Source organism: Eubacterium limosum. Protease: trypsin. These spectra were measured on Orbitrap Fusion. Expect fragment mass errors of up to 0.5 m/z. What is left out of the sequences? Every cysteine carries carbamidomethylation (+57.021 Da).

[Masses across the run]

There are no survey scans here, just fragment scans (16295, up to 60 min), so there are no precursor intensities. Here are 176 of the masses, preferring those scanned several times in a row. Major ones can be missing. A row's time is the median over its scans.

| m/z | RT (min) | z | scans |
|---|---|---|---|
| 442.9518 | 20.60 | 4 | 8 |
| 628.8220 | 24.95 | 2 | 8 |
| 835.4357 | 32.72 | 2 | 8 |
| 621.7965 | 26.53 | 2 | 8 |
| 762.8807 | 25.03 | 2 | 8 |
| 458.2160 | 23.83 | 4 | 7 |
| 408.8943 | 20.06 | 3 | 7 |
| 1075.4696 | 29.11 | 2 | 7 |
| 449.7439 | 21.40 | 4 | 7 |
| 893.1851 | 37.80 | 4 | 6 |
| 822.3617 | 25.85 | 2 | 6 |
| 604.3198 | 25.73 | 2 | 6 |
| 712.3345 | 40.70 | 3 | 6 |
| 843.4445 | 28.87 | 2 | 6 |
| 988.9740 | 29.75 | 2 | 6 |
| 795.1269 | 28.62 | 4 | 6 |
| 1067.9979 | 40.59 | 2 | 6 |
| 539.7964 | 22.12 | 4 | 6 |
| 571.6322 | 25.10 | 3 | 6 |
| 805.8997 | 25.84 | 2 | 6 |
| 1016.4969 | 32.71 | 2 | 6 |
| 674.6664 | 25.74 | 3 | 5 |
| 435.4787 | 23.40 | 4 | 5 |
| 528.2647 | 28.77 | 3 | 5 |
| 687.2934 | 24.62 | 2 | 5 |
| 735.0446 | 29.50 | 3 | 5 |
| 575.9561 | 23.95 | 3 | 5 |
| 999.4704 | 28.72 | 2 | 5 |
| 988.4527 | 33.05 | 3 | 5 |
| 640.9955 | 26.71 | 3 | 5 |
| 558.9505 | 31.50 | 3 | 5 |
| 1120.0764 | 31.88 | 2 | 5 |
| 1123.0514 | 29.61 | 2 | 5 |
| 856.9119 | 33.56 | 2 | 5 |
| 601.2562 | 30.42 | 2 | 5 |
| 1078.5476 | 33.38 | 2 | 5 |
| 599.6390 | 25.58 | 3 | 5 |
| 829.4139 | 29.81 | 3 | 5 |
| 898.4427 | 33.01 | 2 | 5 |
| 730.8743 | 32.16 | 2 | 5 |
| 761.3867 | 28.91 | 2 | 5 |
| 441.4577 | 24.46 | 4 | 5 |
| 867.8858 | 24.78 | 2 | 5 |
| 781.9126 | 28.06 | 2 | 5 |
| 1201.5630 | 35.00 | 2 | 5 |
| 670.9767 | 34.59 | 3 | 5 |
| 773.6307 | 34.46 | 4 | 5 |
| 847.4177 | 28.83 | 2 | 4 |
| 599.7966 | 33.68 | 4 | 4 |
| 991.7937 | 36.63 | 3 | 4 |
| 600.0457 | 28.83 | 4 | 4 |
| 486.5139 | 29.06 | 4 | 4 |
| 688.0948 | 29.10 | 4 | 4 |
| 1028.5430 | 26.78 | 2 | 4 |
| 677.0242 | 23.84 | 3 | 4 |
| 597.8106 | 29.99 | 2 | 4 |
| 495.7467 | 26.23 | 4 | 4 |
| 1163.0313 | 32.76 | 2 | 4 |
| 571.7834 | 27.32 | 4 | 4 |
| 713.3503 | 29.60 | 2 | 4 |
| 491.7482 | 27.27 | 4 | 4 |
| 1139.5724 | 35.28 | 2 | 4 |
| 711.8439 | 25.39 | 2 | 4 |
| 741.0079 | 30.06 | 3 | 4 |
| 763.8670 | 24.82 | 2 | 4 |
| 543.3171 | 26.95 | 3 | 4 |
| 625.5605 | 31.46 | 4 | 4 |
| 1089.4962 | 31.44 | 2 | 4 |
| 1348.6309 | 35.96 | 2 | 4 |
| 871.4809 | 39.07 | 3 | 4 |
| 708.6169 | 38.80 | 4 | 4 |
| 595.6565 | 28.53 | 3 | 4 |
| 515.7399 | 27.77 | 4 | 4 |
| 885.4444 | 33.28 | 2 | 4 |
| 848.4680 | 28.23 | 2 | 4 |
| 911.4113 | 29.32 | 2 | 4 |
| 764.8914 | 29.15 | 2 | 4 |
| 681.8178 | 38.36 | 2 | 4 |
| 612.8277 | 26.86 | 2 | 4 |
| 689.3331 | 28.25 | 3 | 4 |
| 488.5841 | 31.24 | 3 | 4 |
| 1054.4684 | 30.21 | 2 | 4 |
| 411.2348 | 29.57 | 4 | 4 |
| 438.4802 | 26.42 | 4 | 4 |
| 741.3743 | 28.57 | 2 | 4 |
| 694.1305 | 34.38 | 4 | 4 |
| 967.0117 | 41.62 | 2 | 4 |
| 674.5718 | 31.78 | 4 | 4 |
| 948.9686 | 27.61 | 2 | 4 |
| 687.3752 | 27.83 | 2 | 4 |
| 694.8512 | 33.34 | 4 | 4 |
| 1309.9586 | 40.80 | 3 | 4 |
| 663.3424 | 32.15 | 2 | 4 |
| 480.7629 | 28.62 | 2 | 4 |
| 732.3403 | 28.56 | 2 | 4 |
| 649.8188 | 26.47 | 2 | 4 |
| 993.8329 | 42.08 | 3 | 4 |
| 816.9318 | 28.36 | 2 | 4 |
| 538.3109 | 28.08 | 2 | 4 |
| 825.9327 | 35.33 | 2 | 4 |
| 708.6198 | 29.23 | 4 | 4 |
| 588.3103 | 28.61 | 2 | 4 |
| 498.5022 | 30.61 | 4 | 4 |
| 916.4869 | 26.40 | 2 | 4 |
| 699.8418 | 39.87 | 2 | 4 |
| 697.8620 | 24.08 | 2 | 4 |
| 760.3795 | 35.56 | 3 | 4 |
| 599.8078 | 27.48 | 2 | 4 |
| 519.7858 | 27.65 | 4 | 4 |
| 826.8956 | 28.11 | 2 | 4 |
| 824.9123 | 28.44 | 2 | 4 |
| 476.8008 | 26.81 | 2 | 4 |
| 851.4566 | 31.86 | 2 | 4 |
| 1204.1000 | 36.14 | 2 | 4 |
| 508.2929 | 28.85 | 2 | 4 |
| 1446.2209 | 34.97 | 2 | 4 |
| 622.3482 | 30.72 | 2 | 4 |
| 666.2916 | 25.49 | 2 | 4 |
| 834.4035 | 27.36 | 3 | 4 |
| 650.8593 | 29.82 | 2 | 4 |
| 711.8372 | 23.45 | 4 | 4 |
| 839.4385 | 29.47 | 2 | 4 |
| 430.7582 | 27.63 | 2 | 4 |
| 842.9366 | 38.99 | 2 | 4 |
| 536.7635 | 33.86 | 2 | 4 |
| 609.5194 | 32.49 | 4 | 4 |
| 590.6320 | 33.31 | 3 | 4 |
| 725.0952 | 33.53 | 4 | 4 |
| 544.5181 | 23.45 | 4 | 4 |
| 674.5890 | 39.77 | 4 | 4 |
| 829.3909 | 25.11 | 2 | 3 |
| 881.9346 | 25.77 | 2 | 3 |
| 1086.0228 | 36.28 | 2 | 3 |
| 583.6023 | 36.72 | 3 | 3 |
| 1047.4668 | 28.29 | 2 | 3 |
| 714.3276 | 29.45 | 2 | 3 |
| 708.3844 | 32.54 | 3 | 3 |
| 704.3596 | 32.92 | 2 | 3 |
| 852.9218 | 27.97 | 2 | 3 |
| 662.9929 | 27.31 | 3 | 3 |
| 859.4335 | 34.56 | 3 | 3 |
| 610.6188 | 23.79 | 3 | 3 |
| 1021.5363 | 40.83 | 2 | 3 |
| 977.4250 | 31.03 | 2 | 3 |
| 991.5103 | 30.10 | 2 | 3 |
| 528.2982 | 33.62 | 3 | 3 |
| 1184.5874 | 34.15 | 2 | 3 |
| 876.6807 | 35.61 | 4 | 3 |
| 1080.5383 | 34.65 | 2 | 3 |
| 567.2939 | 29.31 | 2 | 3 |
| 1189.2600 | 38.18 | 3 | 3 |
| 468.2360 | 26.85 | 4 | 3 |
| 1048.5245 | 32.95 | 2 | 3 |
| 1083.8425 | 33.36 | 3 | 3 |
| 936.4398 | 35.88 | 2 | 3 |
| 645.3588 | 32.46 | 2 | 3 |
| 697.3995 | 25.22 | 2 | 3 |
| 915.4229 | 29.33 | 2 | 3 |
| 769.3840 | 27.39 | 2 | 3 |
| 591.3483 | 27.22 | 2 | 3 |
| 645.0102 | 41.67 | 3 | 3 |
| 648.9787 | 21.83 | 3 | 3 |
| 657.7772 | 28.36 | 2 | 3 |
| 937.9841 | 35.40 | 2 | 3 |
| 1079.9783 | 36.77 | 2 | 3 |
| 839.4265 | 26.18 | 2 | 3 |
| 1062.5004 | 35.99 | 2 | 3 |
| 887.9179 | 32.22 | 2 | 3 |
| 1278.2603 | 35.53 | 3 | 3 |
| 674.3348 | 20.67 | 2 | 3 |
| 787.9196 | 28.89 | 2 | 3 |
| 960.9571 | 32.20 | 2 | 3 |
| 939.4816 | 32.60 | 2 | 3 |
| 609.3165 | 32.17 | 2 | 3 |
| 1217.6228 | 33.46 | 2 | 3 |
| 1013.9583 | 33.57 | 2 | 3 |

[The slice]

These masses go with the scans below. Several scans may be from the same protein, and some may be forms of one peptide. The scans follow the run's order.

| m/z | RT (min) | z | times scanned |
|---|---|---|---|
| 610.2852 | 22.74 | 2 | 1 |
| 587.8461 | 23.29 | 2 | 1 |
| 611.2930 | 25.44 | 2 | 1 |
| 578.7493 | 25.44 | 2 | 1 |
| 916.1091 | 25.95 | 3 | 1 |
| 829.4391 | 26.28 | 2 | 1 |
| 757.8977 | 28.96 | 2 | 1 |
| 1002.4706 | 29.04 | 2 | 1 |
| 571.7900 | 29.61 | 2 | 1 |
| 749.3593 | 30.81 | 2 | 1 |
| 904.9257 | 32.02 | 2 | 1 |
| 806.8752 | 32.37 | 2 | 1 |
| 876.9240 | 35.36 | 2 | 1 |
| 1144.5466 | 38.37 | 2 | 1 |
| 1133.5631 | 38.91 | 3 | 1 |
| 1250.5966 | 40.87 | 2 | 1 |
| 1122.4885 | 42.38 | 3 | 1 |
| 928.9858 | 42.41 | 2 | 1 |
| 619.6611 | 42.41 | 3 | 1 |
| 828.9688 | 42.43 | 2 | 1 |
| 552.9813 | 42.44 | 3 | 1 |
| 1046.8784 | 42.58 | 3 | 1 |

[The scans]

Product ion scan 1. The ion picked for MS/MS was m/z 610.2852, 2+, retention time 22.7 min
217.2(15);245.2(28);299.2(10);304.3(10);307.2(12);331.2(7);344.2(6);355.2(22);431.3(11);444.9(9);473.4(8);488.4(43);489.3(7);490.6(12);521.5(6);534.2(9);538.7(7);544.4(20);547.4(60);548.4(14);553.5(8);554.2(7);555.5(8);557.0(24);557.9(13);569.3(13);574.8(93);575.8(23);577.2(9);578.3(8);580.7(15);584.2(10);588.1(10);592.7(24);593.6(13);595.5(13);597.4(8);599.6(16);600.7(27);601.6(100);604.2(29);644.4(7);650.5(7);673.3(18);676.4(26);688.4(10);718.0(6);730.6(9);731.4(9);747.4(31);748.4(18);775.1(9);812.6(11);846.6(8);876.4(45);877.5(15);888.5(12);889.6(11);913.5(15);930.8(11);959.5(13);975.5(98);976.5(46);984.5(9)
Peak annotations:
304.3,y2 +ER
547.4,y5 +GDA
676.4,y6 +E
747.4,y7 +A
876.4,y8 +E
975.5,y9 +V
488.4,y9 2+
245.2,b2 +IM
344.2,b3 +V
544.4,b5 +EA
673.3,b6 +E
217.2,a2
888.5,a9
601.6,p-H2O 2+
548.4,y5 isotope
748.4,y7 isotope
877.5,y8 isotope
976.5,y9 isotope
ID: IMVEAEGDAER
How sure: 99%
From: ATPase (B2M23_10095, A0AAC9QTZ6)

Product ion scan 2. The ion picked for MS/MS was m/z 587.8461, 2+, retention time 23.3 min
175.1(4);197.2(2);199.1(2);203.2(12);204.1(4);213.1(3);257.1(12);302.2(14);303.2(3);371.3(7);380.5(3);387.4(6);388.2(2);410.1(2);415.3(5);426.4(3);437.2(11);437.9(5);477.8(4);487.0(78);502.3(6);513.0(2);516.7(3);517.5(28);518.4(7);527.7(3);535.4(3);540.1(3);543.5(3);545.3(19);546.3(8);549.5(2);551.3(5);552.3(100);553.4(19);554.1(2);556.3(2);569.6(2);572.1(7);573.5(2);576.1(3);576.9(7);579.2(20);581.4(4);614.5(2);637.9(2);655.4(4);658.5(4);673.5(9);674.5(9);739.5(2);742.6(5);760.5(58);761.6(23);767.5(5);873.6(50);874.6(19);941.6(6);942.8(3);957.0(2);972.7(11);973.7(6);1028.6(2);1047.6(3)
Peak annotations:
545.3,y5
673.5,y6 +K
760.5,y7 +S
873.6,y8 +I
437.2,y8 2+
972.7,y9 +V
487.0,y9 2+
552.3,y10 2+ +M
203.2,b2 +AM
302.2,b3 +V
415.3,b4 +I
502.3,b5 +S
941.6,b9
1028.6,b10 +S
655.4,y6-H2O
175.1,a2
387.4,a4
579.2,p-H2O 2+
546.3,y5 isotope
761.6,y7 isotope
874.6,y8 isotope
973.7,y9 isotope
ID: AMVISKPTISK
How sure: 99%
From: ECF transporter S component (B2M23_02635, A0AAC9QRN7)

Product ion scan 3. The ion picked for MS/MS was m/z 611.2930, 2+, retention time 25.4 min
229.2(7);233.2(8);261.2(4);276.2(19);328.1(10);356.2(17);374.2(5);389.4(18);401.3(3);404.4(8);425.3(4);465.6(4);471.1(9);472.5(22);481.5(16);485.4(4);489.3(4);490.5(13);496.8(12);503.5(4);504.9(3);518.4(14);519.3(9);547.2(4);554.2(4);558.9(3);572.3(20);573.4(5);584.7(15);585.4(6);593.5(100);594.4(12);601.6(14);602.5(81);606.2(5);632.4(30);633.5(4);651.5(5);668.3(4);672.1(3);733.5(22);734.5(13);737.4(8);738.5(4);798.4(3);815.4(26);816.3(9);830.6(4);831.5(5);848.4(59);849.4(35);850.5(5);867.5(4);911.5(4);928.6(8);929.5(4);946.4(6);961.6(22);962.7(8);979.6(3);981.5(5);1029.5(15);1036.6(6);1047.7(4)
Peak annotations:
276.2,y2 +TR
389.4,y3 +I
518.4,y4 +E
632.4,y5 +N
733.5,y6 +T
848.4,y7 +D
961.6,y8 +I
481.5,y8 2+
261.2,b2 +EM
374.2,b3 +I
489.3,b4 +D
946.4,b8
1047.7,b9 +T
830.6,y7-H2O
831.5,y7-NH3
472.5,y8-H2O 2+
356.2,b3-H2O
572.3,b5-H2O
815.4,b7-H2O
928.6,b8-H2O
233.2,a2
602.5,p-H2O 2+
573.4,b5-H2O isotope
633.5,y5 isotope
734.5,y6 isotope
816.3,b7-H2O isotope
849.4,y7 isotope
962.7,y8 isotope
ID: EMIDTNEITR
How sure: 99%
From: ATPase (B2M23_10095, A0AAC9QTZ6)

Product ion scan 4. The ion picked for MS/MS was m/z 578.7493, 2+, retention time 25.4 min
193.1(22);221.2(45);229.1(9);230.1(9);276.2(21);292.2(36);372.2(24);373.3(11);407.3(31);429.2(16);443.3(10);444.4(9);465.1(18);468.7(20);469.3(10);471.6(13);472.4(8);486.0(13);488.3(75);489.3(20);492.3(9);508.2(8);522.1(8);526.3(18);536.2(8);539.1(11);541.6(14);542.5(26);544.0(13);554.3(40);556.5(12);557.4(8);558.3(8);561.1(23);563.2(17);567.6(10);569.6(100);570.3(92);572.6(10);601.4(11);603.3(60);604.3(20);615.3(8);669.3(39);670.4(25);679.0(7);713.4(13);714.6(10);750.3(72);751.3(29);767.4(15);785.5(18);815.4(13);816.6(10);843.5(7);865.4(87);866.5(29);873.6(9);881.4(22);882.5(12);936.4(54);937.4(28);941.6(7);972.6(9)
Peak annotations:
276.2,y2 +TR
488.3,y4 +PD
603.3,y5 +D
750.3,y6 +F
865.4,y7 +D
936.4,y8 +A
221.2,b2 +GY
292.2,b3 +A
407.3,b4 +D
554.3,b5 +F
669.3,b6 +D
881.4,b8 +PD
536.2,b5-H2O
193.1,a2
569.6,p-H2O 2+
489.3,y4 isotope
604.3,y5 isotope
751.3,y6 isotope
866.5,y7 isotope
882.5,b8 isotope
937.4,y8 isotope
ID: GYADFDPDTR
How sure: 99%
From: Cobyrinate a,c-diamide synthase (cbiA, A0AAC9QV61)

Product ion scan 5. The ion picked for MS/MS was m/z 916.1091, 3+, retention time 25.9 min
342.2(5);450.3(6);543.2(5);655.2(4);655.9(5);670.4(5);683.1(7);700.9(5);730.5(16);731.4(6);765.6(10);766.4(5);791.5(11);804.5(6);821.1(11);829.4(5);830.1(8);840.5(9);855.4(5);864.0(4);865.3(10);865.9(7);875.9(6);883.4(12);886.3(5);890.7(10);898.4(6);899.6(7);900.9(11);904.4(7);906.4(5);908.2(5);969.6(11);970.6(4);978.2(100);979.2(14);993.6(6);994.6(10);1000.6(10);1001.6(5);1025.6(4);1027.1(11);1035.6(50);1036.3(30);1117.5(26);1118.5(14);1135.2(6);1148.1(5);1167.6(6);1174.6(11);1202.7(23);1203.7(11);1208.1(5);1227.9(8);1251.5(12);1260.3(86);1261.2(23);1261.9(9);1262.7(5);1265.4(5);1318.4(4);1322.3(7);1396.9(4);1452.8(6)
Peak annotations: no ion series assigned
ID: none found

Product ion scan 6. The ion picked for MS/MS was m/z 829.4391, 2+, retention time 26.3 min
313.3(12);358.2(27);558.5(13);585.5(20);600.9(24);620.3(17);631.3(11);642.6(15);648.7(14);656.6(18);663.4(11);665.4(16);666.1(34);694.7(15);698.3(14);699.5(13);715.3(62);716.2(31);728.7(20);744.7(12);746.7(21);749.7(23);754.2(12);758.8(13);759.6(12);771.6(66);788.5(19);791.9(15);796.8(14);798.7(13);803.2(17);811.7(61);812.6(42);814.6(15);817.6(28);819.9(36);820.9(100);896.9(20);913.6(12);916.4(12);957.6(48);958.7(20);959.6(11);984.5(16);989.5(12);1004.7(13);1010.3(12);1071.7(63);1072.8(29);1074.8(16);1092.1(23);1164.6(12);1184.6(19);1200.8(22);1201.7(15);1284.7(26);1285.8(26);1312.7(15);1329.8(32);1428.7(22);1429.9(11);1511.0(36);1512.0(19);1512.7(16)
Peak annotations: no ion series assigned
ID: unidentified

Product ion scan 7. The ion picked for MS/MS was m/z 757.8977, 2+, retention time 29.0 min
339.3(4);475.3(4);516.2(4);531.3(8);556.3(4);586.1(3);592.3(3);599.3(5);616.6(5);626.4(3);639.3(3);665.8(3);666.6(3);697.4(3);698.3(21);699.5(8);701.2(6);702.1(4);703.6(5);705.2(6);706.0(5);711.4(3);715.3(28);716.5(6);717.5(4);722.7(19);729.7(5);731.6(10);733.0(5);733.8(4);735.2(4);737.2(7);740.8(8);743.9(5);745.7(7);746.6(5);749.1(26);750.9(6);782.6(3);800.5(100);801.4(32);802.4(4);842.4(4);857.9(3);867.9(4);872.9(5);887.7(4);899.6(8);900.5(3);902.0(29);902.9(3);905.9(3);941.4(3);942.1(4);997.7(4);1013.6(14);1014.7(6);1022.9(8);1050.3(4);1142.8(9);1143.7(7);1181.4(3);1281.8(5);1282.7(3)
Peak annotations:
475.3,y5
703.6,y7 +ID
800.5,y8 +P
899.6,y9 +V
1013.6,y10 +N
1142.8,y11 +E
715.3,b7
1281.8,b13
782.6,y8-H2O
599.3,b6-NH3
697.4,b7-H2O
698.3,b7-NH3
749.1,p-H2O 2+
699.5,b7-NH3 isotope
716.5,b7 isotope
801.4,y8 isotope
900.5,y9 isotope
1014.7,y10 isotope
1143.7,y11 isotope
1282.7,b13 isotope
ID: LAGMENVPIDAAVSK
How sure: 99%
From: dTDP-4-dehydrorhamnose reductase (B2M23_08355, A0AAC9QTT4)

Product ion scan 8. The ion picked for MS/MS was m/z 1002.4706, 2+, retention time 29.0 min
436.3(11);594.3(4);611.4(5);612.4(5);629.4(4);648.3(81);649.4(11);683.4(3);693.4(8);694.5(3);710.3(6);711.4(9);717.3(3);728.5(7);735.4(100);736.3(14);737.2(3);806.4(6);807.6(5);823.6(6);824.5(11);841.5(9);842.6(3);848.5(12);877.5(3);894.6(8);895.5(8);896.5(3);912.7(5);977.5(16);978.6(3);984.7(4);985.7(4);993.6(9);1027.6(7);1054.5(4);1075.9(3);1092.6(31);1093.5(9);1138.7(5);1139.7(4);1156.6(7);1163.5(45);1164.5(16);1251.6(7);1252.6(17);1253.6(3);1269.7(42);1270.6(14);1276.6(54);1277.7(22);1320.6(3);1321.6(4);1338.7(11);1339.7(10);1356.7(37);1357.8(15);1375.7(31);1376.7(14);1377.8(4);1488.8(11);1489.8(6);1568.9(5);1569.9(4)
Peak annotations:
436.3,y3 +TCR
648.3,y5 +PD
735.4,y6 +S
848.5,y7 +I
977.5,y8 +E
1092.6,y9 +D
1163.5,y10 +A
1276.6,y11 +L
1375.7,y12 +V
1488.8,y13 +I
629.4,b6
728.5,b7 +V
841.5,b8 +L
912.7,b9 +A
1027.6,b10 +D
1156.6,b11 +E
1269.7,b12 +I
1356.7,b13 +S
1568.9,b15 +PD
717.3,y6-H2O
611.4,b6-H2O
612.4,b6-NH3
710.3,b7-H2O
711.4,b7-NH3
823.6,b8-H2O
824.5,b8-NH3
894.6,b9-H2O
1138.7,b11-H2O
1251.6,b12-H2O
1252.6,b12-NH3
1338.7,b13-H2O
993.6,p-H2O 2+
649.4,y5 isotope
736.3,y6 isotope
842.6,b8 isotope
978.6,y8 isotope
1093.5,y9 isotope
1164.5,y10 isotope
1253.6,b12-NH3 isotope
1270.6,b12 isotope
1277.7,y11 isotope
1357.8,b13 isotope
1376.7,y12 isotope
1489.8,y13 isotope
1569.9,b15 isotope
ID: TNDGQIVLADEISPDTCR
How sure: 99%
From: Phosphoribosylaminoimidazole-succinocarboxamide synthase (purC, A0AAC9QVI7)

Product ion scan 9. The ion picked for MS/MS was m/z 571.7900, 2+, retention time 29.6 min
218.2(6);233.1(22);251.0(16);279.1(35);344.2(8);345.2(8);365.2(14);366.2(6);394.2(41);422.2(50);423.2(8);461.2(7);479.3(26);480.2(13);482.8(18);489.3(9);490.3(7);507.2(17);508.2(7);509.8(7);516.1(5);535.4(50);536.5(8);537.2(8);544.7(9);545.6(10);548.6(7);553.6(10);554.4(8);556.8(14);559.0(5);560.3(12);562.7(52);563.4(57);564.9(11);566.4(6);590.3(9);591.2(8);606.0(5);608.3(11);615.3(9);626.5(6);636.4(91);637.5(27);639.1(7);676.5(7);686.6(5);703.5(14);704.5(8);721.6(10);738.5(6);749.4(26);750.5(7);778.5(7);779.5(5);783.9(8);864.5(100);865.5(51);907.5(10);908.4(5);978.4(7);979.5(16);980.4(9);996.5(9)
Peak annotations:
218.2,y2 +AK
365.2,y3 +F
422.2,y4 +G
535.4,y5 +I
636.4,y6 +T
749.4,y7 +L
864.5,y8 +D
979.5,y9 +D
279.1,b2 +YD
394.2,b3 +D
507.2,b4 +L
608.3,b5 +T
778.5,b7 +IG
996.5,b9 +FA
489.3,b4-H2O
590.3,b5-H2O
907.5,b8-H2O
978.4,b9-H2O
251.0,a2
479.3,a4
562.7,p-H2O 2+
423.2,y4 isotope
508.2,b4 isotope
536.5,y5 isotope
637.5,y6 isotope
865.5,y8 isotope
908.4,b8-H2O isotope
980.4,y9 isotope
ID: YDDLTIGFAK
How sure: 99%
From: Cobyrinate a,c-diamide synthase (cbiA, A0AAC9QV61)

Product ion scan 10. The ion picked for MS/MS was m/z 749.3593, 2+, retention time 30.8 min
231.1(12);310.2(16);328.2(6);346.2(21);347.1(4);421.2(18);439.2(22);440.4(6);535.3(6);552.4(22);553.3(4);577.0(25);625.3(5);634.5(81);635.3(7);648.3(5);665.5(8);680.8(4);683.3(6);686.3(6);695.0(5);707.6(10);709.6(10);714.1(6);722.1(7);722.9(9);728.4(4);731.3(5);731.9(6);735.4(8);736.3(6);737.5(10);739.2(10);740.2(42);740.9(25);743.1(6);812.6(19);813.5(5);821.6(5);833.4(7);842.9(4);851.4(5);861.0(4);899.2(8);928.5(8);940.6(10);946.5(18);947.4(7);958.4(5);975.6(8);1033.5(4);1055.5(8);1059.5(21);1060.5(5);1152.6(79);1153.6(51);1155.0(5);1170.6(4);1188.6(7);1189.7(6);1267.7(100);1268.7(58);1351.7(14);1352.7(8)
Peak annotations:
310.2,y2 +YK
439.2,y3 +E
552.4,y4 +I
665.5,y5 +I
812.6,y6 +F
940.6,y7 +Q
1055.5,y8 +D
1152.6,y9 +P
577.0,y9 2+
1267.7,y10 +D
634.5,y10 2+
231.1,b2 +TE
346.2,b3 +D
686.3,b6 +PDQ
833.4,b7 +F
946.5,b8 +I
1059.5,b9 +I
1188.6,b10 +E
1351.7,b11 +Y
421.2,y3-H2O
535.3,y4-NH3
328.2,b3-H2O
928.5,b8-H2O
1170.6,b10-H2O
740.2,p-H2O 2+
553.3,y4 isotope
813.5,y6 isotope
947.4,b8 isotope
1060.5,b9 isotope
1153.6,y9 isotope
1189.7,b10 isotope
1268.7,y10 isotope
1352.7,b11 isotope
ID: TEDPDQFIIEYK
How sure: 99%
From: Phosphoribosylaminoimidazole-succinocarboxamide synthase (purC, A0AAC9QVI7)

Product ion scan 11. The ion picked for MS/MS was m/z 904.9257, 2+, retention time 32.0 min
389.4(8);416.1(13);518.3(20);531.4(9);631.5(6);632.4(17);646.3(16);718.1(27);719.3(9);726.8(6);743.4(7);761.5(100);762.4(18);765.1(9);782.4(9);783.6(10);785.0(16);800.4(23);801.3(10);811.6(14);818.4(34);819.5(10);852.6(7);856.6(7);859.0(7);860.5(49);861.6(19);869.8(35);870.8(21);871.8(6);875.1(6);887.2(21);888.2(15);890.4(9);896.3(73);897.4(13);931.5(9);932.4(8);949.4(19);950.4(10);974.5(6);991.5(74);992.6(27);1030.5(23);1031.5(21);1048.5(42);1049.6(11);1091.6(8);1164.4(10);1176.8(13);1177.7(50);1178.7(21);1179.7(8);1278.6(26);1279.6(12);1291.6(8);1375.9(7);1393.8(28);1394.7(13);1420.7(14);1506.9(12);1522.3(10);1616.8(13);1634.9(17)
Peak annotations:
389.4,y3 +TIR
518.3,y4 +E
646.3,y5 +Q
761.5,y6 +D
860.5,y7 +V
991.5,y8 +M
1177.7,y9 +W
1278.6,y10 +T
1393.8,y11 +D
1506.9,y12 +L
531.4,b5
632.4,b6 +T
818.4,b7 +W
949.4,b8 +M
1048.5,b9 +V
1291.6,b11 +DQ
1420.7,b12 +E
1634.9,b14 +TI
743.4,y6-H2O
974.5,y8-NH3
1375.9,y11-H2O
852.6,y14-H2O 2+
800.4,b7-H2O
931.5,b8-H2O
1030.5,b9-H2O
1616.8,b14-H2O
896.3,p-H2O 2+
762.4,y6 isotope
801.3,b7-H2O isotope
819.5,b7 isotope
950.4,b8 isotope
992.6,y8 isotope
1049.6,b9 isotope
1178.7,y9 isotope
1279.6,y10 isotope
1394.7,y11 isotope
ID: STNLDTWMVDQETIR
How sure: 99%
From: Cobyrinate a,c-diamide synthase (cbiA, A0AAC9QV61)

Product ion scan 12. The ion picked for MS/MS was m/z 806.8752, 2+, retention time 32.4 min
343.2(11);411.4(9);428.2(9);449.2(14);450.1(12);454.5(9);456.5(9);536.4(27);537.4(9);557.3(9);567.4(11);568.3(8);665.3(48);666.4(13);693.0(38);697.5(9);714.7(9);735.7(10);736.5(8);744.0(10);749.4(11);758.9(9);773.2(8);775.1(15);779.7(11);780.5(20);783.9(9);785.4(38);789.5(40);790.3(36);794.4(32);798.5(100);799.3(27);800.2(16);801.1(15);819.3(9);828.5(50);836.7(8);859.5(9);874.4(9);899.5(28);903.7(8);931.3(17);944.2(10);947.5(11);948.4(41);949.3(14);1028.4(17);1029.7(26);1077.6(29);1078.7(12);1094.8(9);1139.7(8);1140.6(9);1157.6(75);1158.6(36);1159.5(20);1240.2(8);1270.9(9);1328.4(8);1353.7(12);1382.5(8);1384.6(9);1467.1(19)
Peak annotations:
536.4,y4
665.3,y5 +E
828.5,y6 +Y
899.5,y7 +A
1028.4,y8 +E
1157.6,y9 +E
1270.9,y10 +I
1384.6,y12 +GG
693.0,y12 2+
749.4,y13 2+ +L
343.2,b4
456.5,b5 +I
785.4,b8 +EEA
948.4,b9 +Y
1077.6,b10 +E
1353.7,b12 +EM(+15.99)
1140.6,y9-NH3
567.4,b6-H2O
428.2,a5
557.3,a6
537.4,y4 isotope
666.4,y5 isotope
949.3,b9 isotope
1078.7,b10 isotope
1158.6,y9 isotope
ID: DLGGIEEAYEEM(+15.99)LK
How sure: 99%
From: Phosphoribosylaminoimidazole-succinocarboxamide synthase (purC, A0AAC9QVI7)

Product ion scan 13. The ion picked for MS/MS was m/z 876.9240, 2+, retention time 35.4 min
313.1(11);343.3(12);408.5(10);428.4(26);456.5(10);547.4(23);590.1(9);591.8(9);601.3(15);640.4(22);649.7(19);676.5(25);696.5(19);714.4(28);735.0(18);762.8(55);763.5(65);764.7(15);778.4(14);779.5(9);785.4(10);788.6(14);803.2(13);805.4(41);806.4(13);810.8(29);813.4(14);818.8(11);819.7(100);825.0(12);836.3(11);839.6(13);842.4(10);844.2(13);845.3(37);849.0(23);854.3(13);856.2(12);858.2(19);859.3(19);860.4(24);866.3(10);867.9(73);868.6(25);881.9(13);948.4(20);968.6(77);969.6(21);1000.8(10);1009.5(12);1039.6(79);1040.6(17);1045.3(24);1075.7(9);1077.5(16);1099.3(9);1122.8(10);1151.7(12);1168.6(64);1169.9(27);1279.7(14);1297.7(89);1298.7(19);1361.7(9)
Compared with scan 12, this peptide measures about 140.10 Da heavier. The peaks in common include scan 12's b4, b8, b9 and b10. Shifted by that mass: that scan's y4 to 676.5 (y5 here), y5 to 805.4 (y6 here), y6 to 968.6 (y7 here), y7 to 1039.6 (y8 here), y8 to 1168.6 (y9 here).
Peak annotations:
547.4,y4
676.5,y5 +E
805.4,y6 +E
968.6,y7 +Y
1039.6,y8 +A
1168.6,y9 +E
1297.7,y10 +E
762.8,y13 2+ +GGI
819.7,y14 2+ +L
343.3,b4
714.4,b7 +IEE
785.4,b8 +A
948.4,b9 +Y
1077.5,b10 +E
867.9,p-H2O 2+
806.4,y6 isotope
969.6,y7 isotope
1040.6,y8 isotope
1298.7,y10 isotope
ID: DLGGIEEAYEEMLKR
How sure: 99%
From: Phosphoribosylaminoimidazole-succinocarboxamide synthase (purC, A0AAC9QVI7)

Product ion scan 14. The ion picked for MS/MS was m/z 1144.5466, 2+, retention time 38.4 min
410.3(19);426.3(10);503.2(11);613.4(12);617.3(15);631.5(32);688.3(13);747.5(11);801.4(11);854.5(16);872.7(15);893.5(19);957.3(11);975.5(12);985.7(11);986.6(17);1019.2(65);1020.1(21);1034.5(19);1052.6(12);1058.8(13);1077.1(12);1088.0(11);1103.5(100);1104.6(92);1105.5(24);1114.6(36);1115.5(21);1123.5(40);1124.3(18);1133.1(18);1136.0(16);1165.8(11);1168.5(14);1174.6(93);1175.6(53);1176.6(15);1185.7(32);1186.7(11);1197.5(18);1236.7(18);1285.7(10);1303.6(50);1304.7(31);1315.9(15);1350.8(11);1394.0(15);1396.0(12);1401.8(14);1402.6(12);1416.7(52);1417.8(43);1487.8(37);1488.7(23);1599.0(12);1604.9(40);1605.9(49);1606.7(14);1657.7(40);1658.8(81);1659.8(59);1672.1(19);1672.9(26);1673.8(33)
Peak annotations:
617.3,y4
893.5,y6 +FE
1103.5,y8 +PI
1174.6,y9 +A
1303.6,y10 +E
1416.7,y11 +L
1487.8,y12 +A
1672.9,y14 +GQ
1088.0,y18 2+
801.4,b7
985.7,b9 +AL
1114.6,b10 +E
1185.7,b11 +A
1285.7,y10-H2O
854.5,b8-H2O
1168.5,b11-NH3
1115.5,b10 isotope
1175.6,y9 isotope
1186.7,b11 isotope
1304.7,y10 isotope
1417.8,y11 isotope
1488.7,y12 isotope
1673.8,y14 isotope
ID: LPFEEGQALEAPIFEFCYK
How sure: 99%
From: Phosphoribosylaminoimidazole-succinocarboxamide synthase (purC, A0AAC9QVI7)

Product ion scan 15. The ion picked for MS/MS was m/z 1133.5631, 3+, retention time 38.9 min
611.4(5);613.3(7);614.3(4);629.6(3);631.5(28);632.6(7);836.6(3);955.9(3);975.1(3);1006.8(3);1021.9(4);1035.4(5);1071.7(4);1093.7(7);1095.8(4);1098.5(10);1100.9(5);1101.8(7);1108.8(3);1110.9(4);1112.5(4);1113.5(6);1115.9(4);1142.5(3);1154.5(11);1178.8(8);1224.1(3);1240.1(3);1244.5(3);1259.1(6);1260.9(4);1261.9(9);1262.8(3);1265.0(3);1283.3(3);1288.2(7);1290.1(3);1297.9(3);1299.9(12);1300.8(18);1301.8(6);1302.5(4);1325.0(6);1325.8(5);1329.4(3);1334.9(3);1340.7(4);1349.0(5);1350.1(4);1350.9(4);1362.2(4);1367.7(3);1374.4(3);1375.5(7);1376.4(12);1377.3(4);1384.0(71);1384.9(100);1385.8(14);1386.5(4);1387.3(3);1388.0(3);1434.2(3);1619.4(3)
Peak annotations:
1178.8,y23 2+
1299.9,y25 2+ +IE
1384.9,y27 2+ +AV
1434.2,y28 2+ +V
ID: LSENSVAVIEGVMGLYDGHGLETDVGSSAYLSK with an M+1 precursor
How sure: 40%
Close rivals: LSEN(+0.98)SVAVIEGVMGLYDGHGLETDVGSSAYLSK (5%)
The extra dalton could be deamidation or an isotope peak.
From: Cobyrinate a,c-diamide synthase (cbiA, A0AAC9QV61), if the peptide is right

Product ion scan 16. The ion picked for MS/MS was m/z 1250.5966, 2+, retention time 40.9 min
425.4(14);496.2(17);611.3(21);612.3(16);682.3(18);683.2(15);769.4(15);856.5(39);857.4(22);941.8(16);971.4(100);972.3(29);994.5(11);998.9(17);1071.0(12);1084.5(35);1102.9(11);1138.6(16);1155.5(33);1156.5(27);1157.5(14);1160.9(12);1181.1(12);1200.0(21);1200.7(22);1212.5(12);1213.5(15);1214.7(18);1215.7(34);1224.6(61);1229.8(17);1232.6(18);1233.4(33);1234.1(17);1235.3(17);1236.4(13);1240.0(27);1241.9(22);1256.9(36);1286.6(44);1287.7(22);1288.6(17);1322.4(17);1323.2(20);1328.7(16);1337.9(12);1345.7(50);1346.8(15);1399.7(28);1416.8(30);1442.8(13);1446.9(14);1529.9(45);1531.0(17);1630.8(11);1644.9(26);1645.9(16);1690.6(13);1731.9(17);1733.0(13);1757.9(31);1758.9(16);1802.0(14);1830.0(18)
Peak annotations: no ion series assigned
ID: none found

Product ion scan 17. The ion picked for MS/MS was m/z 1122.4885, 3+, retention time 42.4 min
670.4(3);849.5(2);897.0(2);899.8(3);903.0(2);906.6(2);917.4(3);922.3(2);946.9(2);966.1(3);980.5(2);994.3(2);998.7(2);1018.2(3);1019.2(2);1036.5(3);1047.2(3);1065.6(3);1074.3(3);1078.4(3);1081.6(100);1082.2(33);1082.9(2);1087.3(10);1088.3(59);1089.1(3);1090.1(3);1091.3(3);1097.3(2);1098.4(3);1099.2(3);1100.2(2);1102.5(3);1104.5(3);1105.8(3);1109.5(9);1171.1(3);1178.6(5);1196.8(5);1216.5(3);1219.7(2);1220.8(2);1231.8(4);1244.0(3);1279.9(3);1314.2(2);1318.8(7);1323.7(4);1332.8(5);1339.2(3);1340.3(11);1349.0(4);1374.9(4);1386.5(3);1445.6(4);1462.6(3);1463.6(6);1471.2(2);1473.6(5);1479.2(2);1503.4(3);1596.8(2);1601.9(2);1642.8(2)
Peak annotations:
849.5,y7
980.5,y8 +M
670.4,b7
1473.6,b14-H2O
ID: AALEN(+0.98)GLPCFAECGGLMYLTESMEMLDGER
How sure: 50%
From: Cobyrinate a,c-diamide synthase (cbiA, A0AAC9QV61), if the peptide is right

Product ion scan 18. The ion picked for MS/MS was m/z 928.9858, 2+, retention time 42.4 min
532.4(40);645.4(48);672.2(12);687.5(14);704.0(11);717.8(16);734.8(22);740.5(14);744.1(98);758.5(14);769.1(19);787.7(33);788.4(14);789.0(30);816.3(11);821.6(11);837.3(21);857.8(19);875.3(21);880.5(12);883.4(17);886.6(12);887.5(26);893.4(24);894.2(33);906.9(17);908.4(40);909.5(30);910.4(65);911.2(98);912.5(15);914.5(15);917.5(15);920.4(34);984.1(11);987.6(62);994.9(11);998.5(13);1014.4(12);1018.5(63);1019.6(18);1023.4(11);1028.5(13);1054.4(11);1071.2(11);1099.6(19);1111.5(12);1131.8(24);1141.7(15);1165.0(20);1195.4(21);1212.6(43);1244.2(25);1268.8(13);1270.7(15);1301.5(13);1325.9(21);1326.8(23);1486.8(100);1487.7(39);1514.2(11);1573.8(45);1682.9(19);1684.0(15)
Peak annotations:
532.4,y4
645.4,y5 +I
758.5,y6 +I
887.5,y7 +E
1018.5,y8 +M
1486.8,y12
744.1,y12 2+
1573.8,y13 +S
787.7,y13 2+
893.4,y15 2+ +LV
1099.6,b10
1212.6,b11 +I
1325.9,b12 +I
1682.9,b15 +DEI
740.5,y6-H2O
920.4,p-H2O 2+
1019.6,y8 isotope
1487.7,y12 isotope
1684.0,b15 isotope
ID: ALVSPEEIMEIIDEIR
How sure: 99%
From: ATPase (B2M23_10095, A0AAC9QTZ6)

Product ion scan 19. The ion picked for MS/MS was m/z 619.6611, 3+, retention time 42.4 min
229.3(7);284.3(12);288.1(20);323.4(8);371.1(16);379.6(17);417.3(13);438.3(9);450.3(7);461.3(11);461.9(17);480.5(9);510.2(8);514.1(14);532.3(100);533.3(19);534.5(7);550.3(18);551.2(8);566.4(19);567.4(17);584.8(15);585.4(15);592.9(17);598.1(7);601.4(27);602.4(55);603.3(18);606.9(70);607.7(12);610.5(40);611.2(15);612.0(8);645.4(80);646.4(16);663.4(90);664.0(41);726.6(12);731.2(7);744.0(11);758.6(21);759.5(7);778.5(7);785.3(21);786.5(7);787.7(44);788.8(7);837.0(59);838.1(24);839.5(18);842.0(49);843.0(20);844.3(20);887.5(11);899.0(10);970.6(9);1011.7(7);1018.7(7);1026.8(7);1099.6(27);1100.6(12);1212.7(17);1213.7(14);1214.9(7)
Same neutral mass as scan 18, in a different charge state and at about the same time. The peaks in common include scan 18's b11, y4, y5, y6, y7, y8, y12 2+ and y13 2+.
Peak annotations:
288.1,y2 +IR
417.3,y3 +E
532.3,y4 +D
645.4,y5 +I
323.4,y5 2+
758.6,y6 +I
887.5,y7 +E
1018.7,y8 +M
510.2,y8 2+
566.4,y9 2+ +I
744.0,y12 2+ +PEE
787.7,y13 2+ +S
837.0,y14 2+ +V
284.3,b3 +ALV
726.6,b7
839.5,b8 +I
970.6,b9 +M
1099.6,b10 +E
550.3,b10 2+
1212.7,b11 +I
606.9,b11 2+
663.4,b12 2+ +I
785.3,b14 2+ +DE
842.0,b15 2+ +I
778.5,y13-H2O 2+
450.3,b5-H2O
598.1,b11-H2O 2+
533.3,y4 isotope
646.4,y5 isotope
759.5,y6 isotope
1100.6,b10 isotope
1213.7,b11 isotope
ID: ALVSPEEIMEIIDEIR
How sure: 99%
From: ATPase (B2M23_10095, A0AAC9QTZ6)

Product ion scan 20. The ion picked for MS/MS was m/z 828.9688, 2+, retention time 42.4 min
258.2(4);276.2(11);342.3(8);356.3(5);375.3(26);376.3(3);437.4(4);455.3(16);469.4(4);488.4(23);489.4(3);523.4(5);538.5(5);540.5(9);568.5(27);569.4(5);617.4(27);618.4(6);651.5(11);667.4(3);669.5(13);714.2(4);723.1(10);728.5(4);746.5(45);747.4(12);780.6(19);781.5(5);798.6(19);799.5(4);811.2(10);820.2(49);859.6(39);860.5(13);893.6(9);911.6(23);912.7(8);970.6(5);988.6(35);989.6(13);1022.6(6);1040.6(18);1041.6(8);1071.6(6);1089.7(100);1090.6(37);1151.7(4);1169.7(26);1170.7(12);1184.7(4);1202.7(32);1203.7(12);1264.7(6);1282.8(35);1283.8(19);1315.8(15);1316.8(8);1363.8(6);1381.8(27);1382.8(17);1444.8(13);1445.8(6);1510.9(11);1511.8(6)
Peak annotations:
276.2,y2 +EK
375.3,y3 +V
488.4,y4 +L
617.4,y5 +E
746.5,y6 +E
859.6,y7 +L
988.6,y8 +E
1089.7,y9 +T
1202.7,y10 +L
1315.8,y11 +L
1444.8,y12 +E
723.1,y12 2+
342.3,b3 +VLE
455.3,b4 +L
568.5,b5 +L
669.5,b6 +T
798.6,b7 +E
911.6,b8 +L
1040.6,b9 +E
1169.7,b10 +E
1282.8,b11 +L
1381.8,b12 +V
1510.9,b13 +E
258.2,y2-H2O
728.5,y6-H2O
970.6,y8-H2O
1071.6,y9-H2O
1184.7,y10-H2O
437.4,b4-H2O
651.5,b6-H2O
780.6,b7-H2O
893.6,b8-H2O
1022.6,b9-H2O
1151.7,b10-H2O
1264.7,b11-H2O
1363.8,b12-H2O
540.5,a5
820.2,p-H2O 2+
376.3,y3 isotope
489.4,y4 isotope
569.4,b5 isotope
618.4,y5 isotope
747.4,y6 isotope
799.5,b7 isotope
860.5,y7 isotope
912.7,b8 isotope
989.6,y8 isotope
1041.6,b9 isotope
1090.6,y9 isotope
1170.7,b10 isotope
1203.7,y10 isotope
1283.8,b11 isotope
1316.8,y11 isotope
1382.8,b12 isotope
1445.8,y12 isotope
1511.8,b13 isotope
ID: VLELLTELEELVEK
How sure: 99%
From: ATPase (B2M23_10095, A0AAC9QTZ6)

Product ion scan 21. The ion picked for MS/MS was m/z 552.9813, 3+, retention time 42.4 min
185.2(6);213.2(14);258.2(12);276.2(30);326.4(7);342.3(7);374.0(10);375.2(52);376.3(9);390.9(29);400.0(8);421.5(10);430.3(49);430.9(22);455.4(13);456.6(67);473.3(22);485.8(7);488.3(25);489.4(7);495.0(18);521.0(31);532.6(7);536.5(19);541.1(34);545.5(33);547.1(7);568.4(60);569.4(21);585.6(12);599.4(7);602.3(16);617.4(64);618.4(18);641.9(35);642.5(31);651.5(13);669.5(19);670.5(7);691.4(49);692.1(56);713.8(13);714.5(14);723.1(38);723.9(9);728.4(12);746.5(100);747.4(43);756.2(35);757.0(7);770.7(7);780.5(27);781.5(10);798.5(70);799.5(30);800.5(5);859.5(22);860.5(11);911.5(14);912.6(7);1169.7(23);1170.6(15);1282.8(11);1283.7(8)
The same neutral mass as scan 20, in a different charge state and at about the same time. Shared peaks include scan 20's b11, y2, y3, y4, y5, y6, y7 and y12 2+.
Peak annotations:
276.2,y2 +EK
375.2,y3 +V
488.3,y4 +L
617.4,y5 +E
746.5,y6 +E
374.0,y6 2+
859.5,y7 +L
430.3,y7 2+
495.0,y8 2+ +E
545.5,y9 2+ +T
602.3,y10 2+ +L
723.1,y12 2+ +EL
213.2,b2 +VL
342.3,b3 +E
455.4,b4 +L
568.4,b5 +L
669.5,b6 +T
798.5,b7 +E
400.0,b7 2+
911.5,b8 +L
456.6,b8 2+
521.0,b9 2+ +E
1169.7,b10 +E
585.6,b10 2+
1282.8,b11 +L
641.9,b11 2+
691.4,b12 2+ +V
756.2,b13 2+ +E
258.2,y2-H2O
599.4,y5-H2O
728.4,y6-H2O
421.5,y7-H2O 2+
485.8,y8-H2O 2+
536.5,y9-H2O 2+
770.7,y13-H2O 2+
651.5,b6-H2O
780.5,b7-H2O
390.9,b7-H2O 2+
185.2,a2
547.1,p-H2O 3+
376.3,y3 isotope
489.4,y4 isotope
569.4,b5 isotope
618.4,y5 isotope
670.5,b6 isotope
747.4,y6 isotope
781.5,b7-H2O isotope
799.5,b7 isotope
860.5,y7 isotope
912.6,b8 isotope
1170.6,b10 isotope
1283.7,b11 isotope
ID: VLELLTELEELVEK
How sure: 99%
From: ATPase (B2M23_10095, A0AAC9QTZ6)

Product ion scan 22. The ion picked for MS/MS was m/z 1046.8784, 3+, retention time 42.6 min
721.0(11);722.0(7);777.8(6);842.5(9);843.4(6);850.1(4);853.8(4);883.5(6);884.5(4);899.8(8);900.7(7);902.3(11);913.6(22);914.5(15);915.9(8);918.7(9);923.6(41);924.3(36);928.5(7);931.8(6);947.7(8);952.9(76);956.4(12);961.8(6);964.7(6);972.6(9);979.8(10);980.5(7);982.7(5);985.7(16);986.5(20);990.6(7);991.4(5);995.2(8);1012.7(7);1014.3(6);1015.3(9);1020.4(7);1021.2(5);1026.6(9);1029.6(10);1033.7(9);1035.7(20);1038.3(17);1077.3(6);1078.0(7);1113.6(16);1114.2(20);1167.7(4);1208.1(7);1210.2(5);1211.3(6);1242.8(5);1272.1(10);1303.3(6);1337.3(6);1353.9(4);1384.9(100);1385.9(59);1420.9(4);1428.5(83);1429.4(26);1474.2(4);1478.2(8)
Peak annotations:
913.6,y8
1026.6,y9 +L
721.0,y12 2+ +REE
956.4,y16 2+
1012.7,y17 2+ +I
1077.3,y18 2+ +E
1272.1,y21 2+ +EIM(+15.99)
1384.9,y23 2+ +PE
923.6,y23 3+
1428.5,y24 2+ +S
952.9,y24 3+
985.7,y25 3+ +V
986.5,b9
850.1,b15 2+
1113.6,b19 2+
914.5,y8 isotope
ID: ALVSPEEIM(+15.99)EIIDEIREELPTELVQAR
How sure: 90%
From: ATPase (B2M23_10095, A0AAC9QTZ6)

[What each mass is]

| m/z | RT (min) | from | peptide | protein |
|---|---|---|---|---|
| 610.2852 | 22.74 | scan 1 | IMVEAEGDAER | ATPase (A0AAC9QTZ6) |
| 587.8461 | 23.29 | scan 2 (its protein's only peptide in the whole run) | AMVISKPTISK | ECF transporter S component (A0AAC9QRN7) (rests on one peptide) |
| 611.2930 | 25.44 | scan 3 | EMIDTNEITR | ATPase (A0AAC9QTZ6) |
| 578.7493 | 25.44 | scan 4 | GYADFDPDTR | cbiA |
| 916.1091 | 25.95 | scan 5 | unlabelled | - |
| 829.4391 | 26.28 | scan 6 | unlabelled | - |
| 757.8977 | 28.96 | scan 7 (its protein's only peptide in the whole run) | LAGMENVPIDAAVSK | dTDP-4-dehydrorhamnose reductase (A0AAC9QTT4) (rests on one peptide) |
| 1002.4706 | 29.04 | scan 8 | TNDGQIVLADEISPDTCR | purC |
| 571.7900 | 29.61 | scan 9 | YDDLTIGFAK | cbiA |
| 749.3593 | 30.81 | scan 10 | TEDPDQFIIEYK | purC |
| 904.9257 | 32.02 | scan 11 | STNLDTWMVDQETIR | cbiA |
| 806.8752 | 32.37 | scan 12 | DLGGIEEAYEEM(+15.99)LK | purC |
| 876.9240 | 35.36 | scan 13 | DLGGIEEAYEEMLKR | purC |
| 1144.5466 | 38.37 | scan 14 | LPFEEGQALEAPIFEFCYK | purC |
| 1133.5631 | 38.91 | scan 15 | LSENSVAVIEGVMGLYDGHGLETDVGSSAYLSK with an M+1 precursor (only a guess) | cbiA, if the peptide is right |
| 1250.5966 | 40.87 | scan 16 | unlabelled | - |
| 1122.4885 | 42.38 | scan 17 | AALEN(+0.98)GLPCFAECGGLMYLTESMEMLDGER (uncertain) | cbiA, if the peptide is right |
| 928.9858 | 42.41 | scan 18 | ALVSPEEIMEIIDEIR | ATPase (A0AAC9QTZ6) |
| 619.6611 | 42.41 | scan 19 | ALVSPEEIMEIIDEIR | ATPase (A0AAC9QTZ6) |
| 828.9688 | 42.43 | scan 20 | VLELLTELEELVEK | ATPase (A0AAC9QTZ6) |
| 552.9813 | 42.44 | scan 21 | VLELLTELEELVEK | ATPase (A0AAC9QTZ6) |
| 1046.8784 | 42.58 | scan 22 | ALVSPEEIM(+15.99)EIIDEIREELPTELVQAR | ATPase (A0AAC9QTZ6) |

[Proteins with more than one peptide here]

- Scans 1, 3, 18, 19, 20, 21 and 22: 5 peptides of ATPase (B2M23_10095, A0AAC9QTZ6). These scans cover residues 3-16, 26-52, 61-71 and 82-91 of its 148 residues.
- Scans 4, 9 and 11: 3 peptides of Cobyrinate a,c-diamide synthase (cbiA, A0AAC9QV61). These scans cover residues 56-70, 134-143 and 245-254 of its 462 residues. Scans 15 and 17 may belong here too.
- Scans 8, 10, 12, 13 and 14: 5 peptides of Phosphoribosylaminoimidazole-succinocarboxamide synthase (purC, A0AAC9QVI7). These scans cover residues 18-29, 105-123, 183-200 and 218-232 of its 235 residues.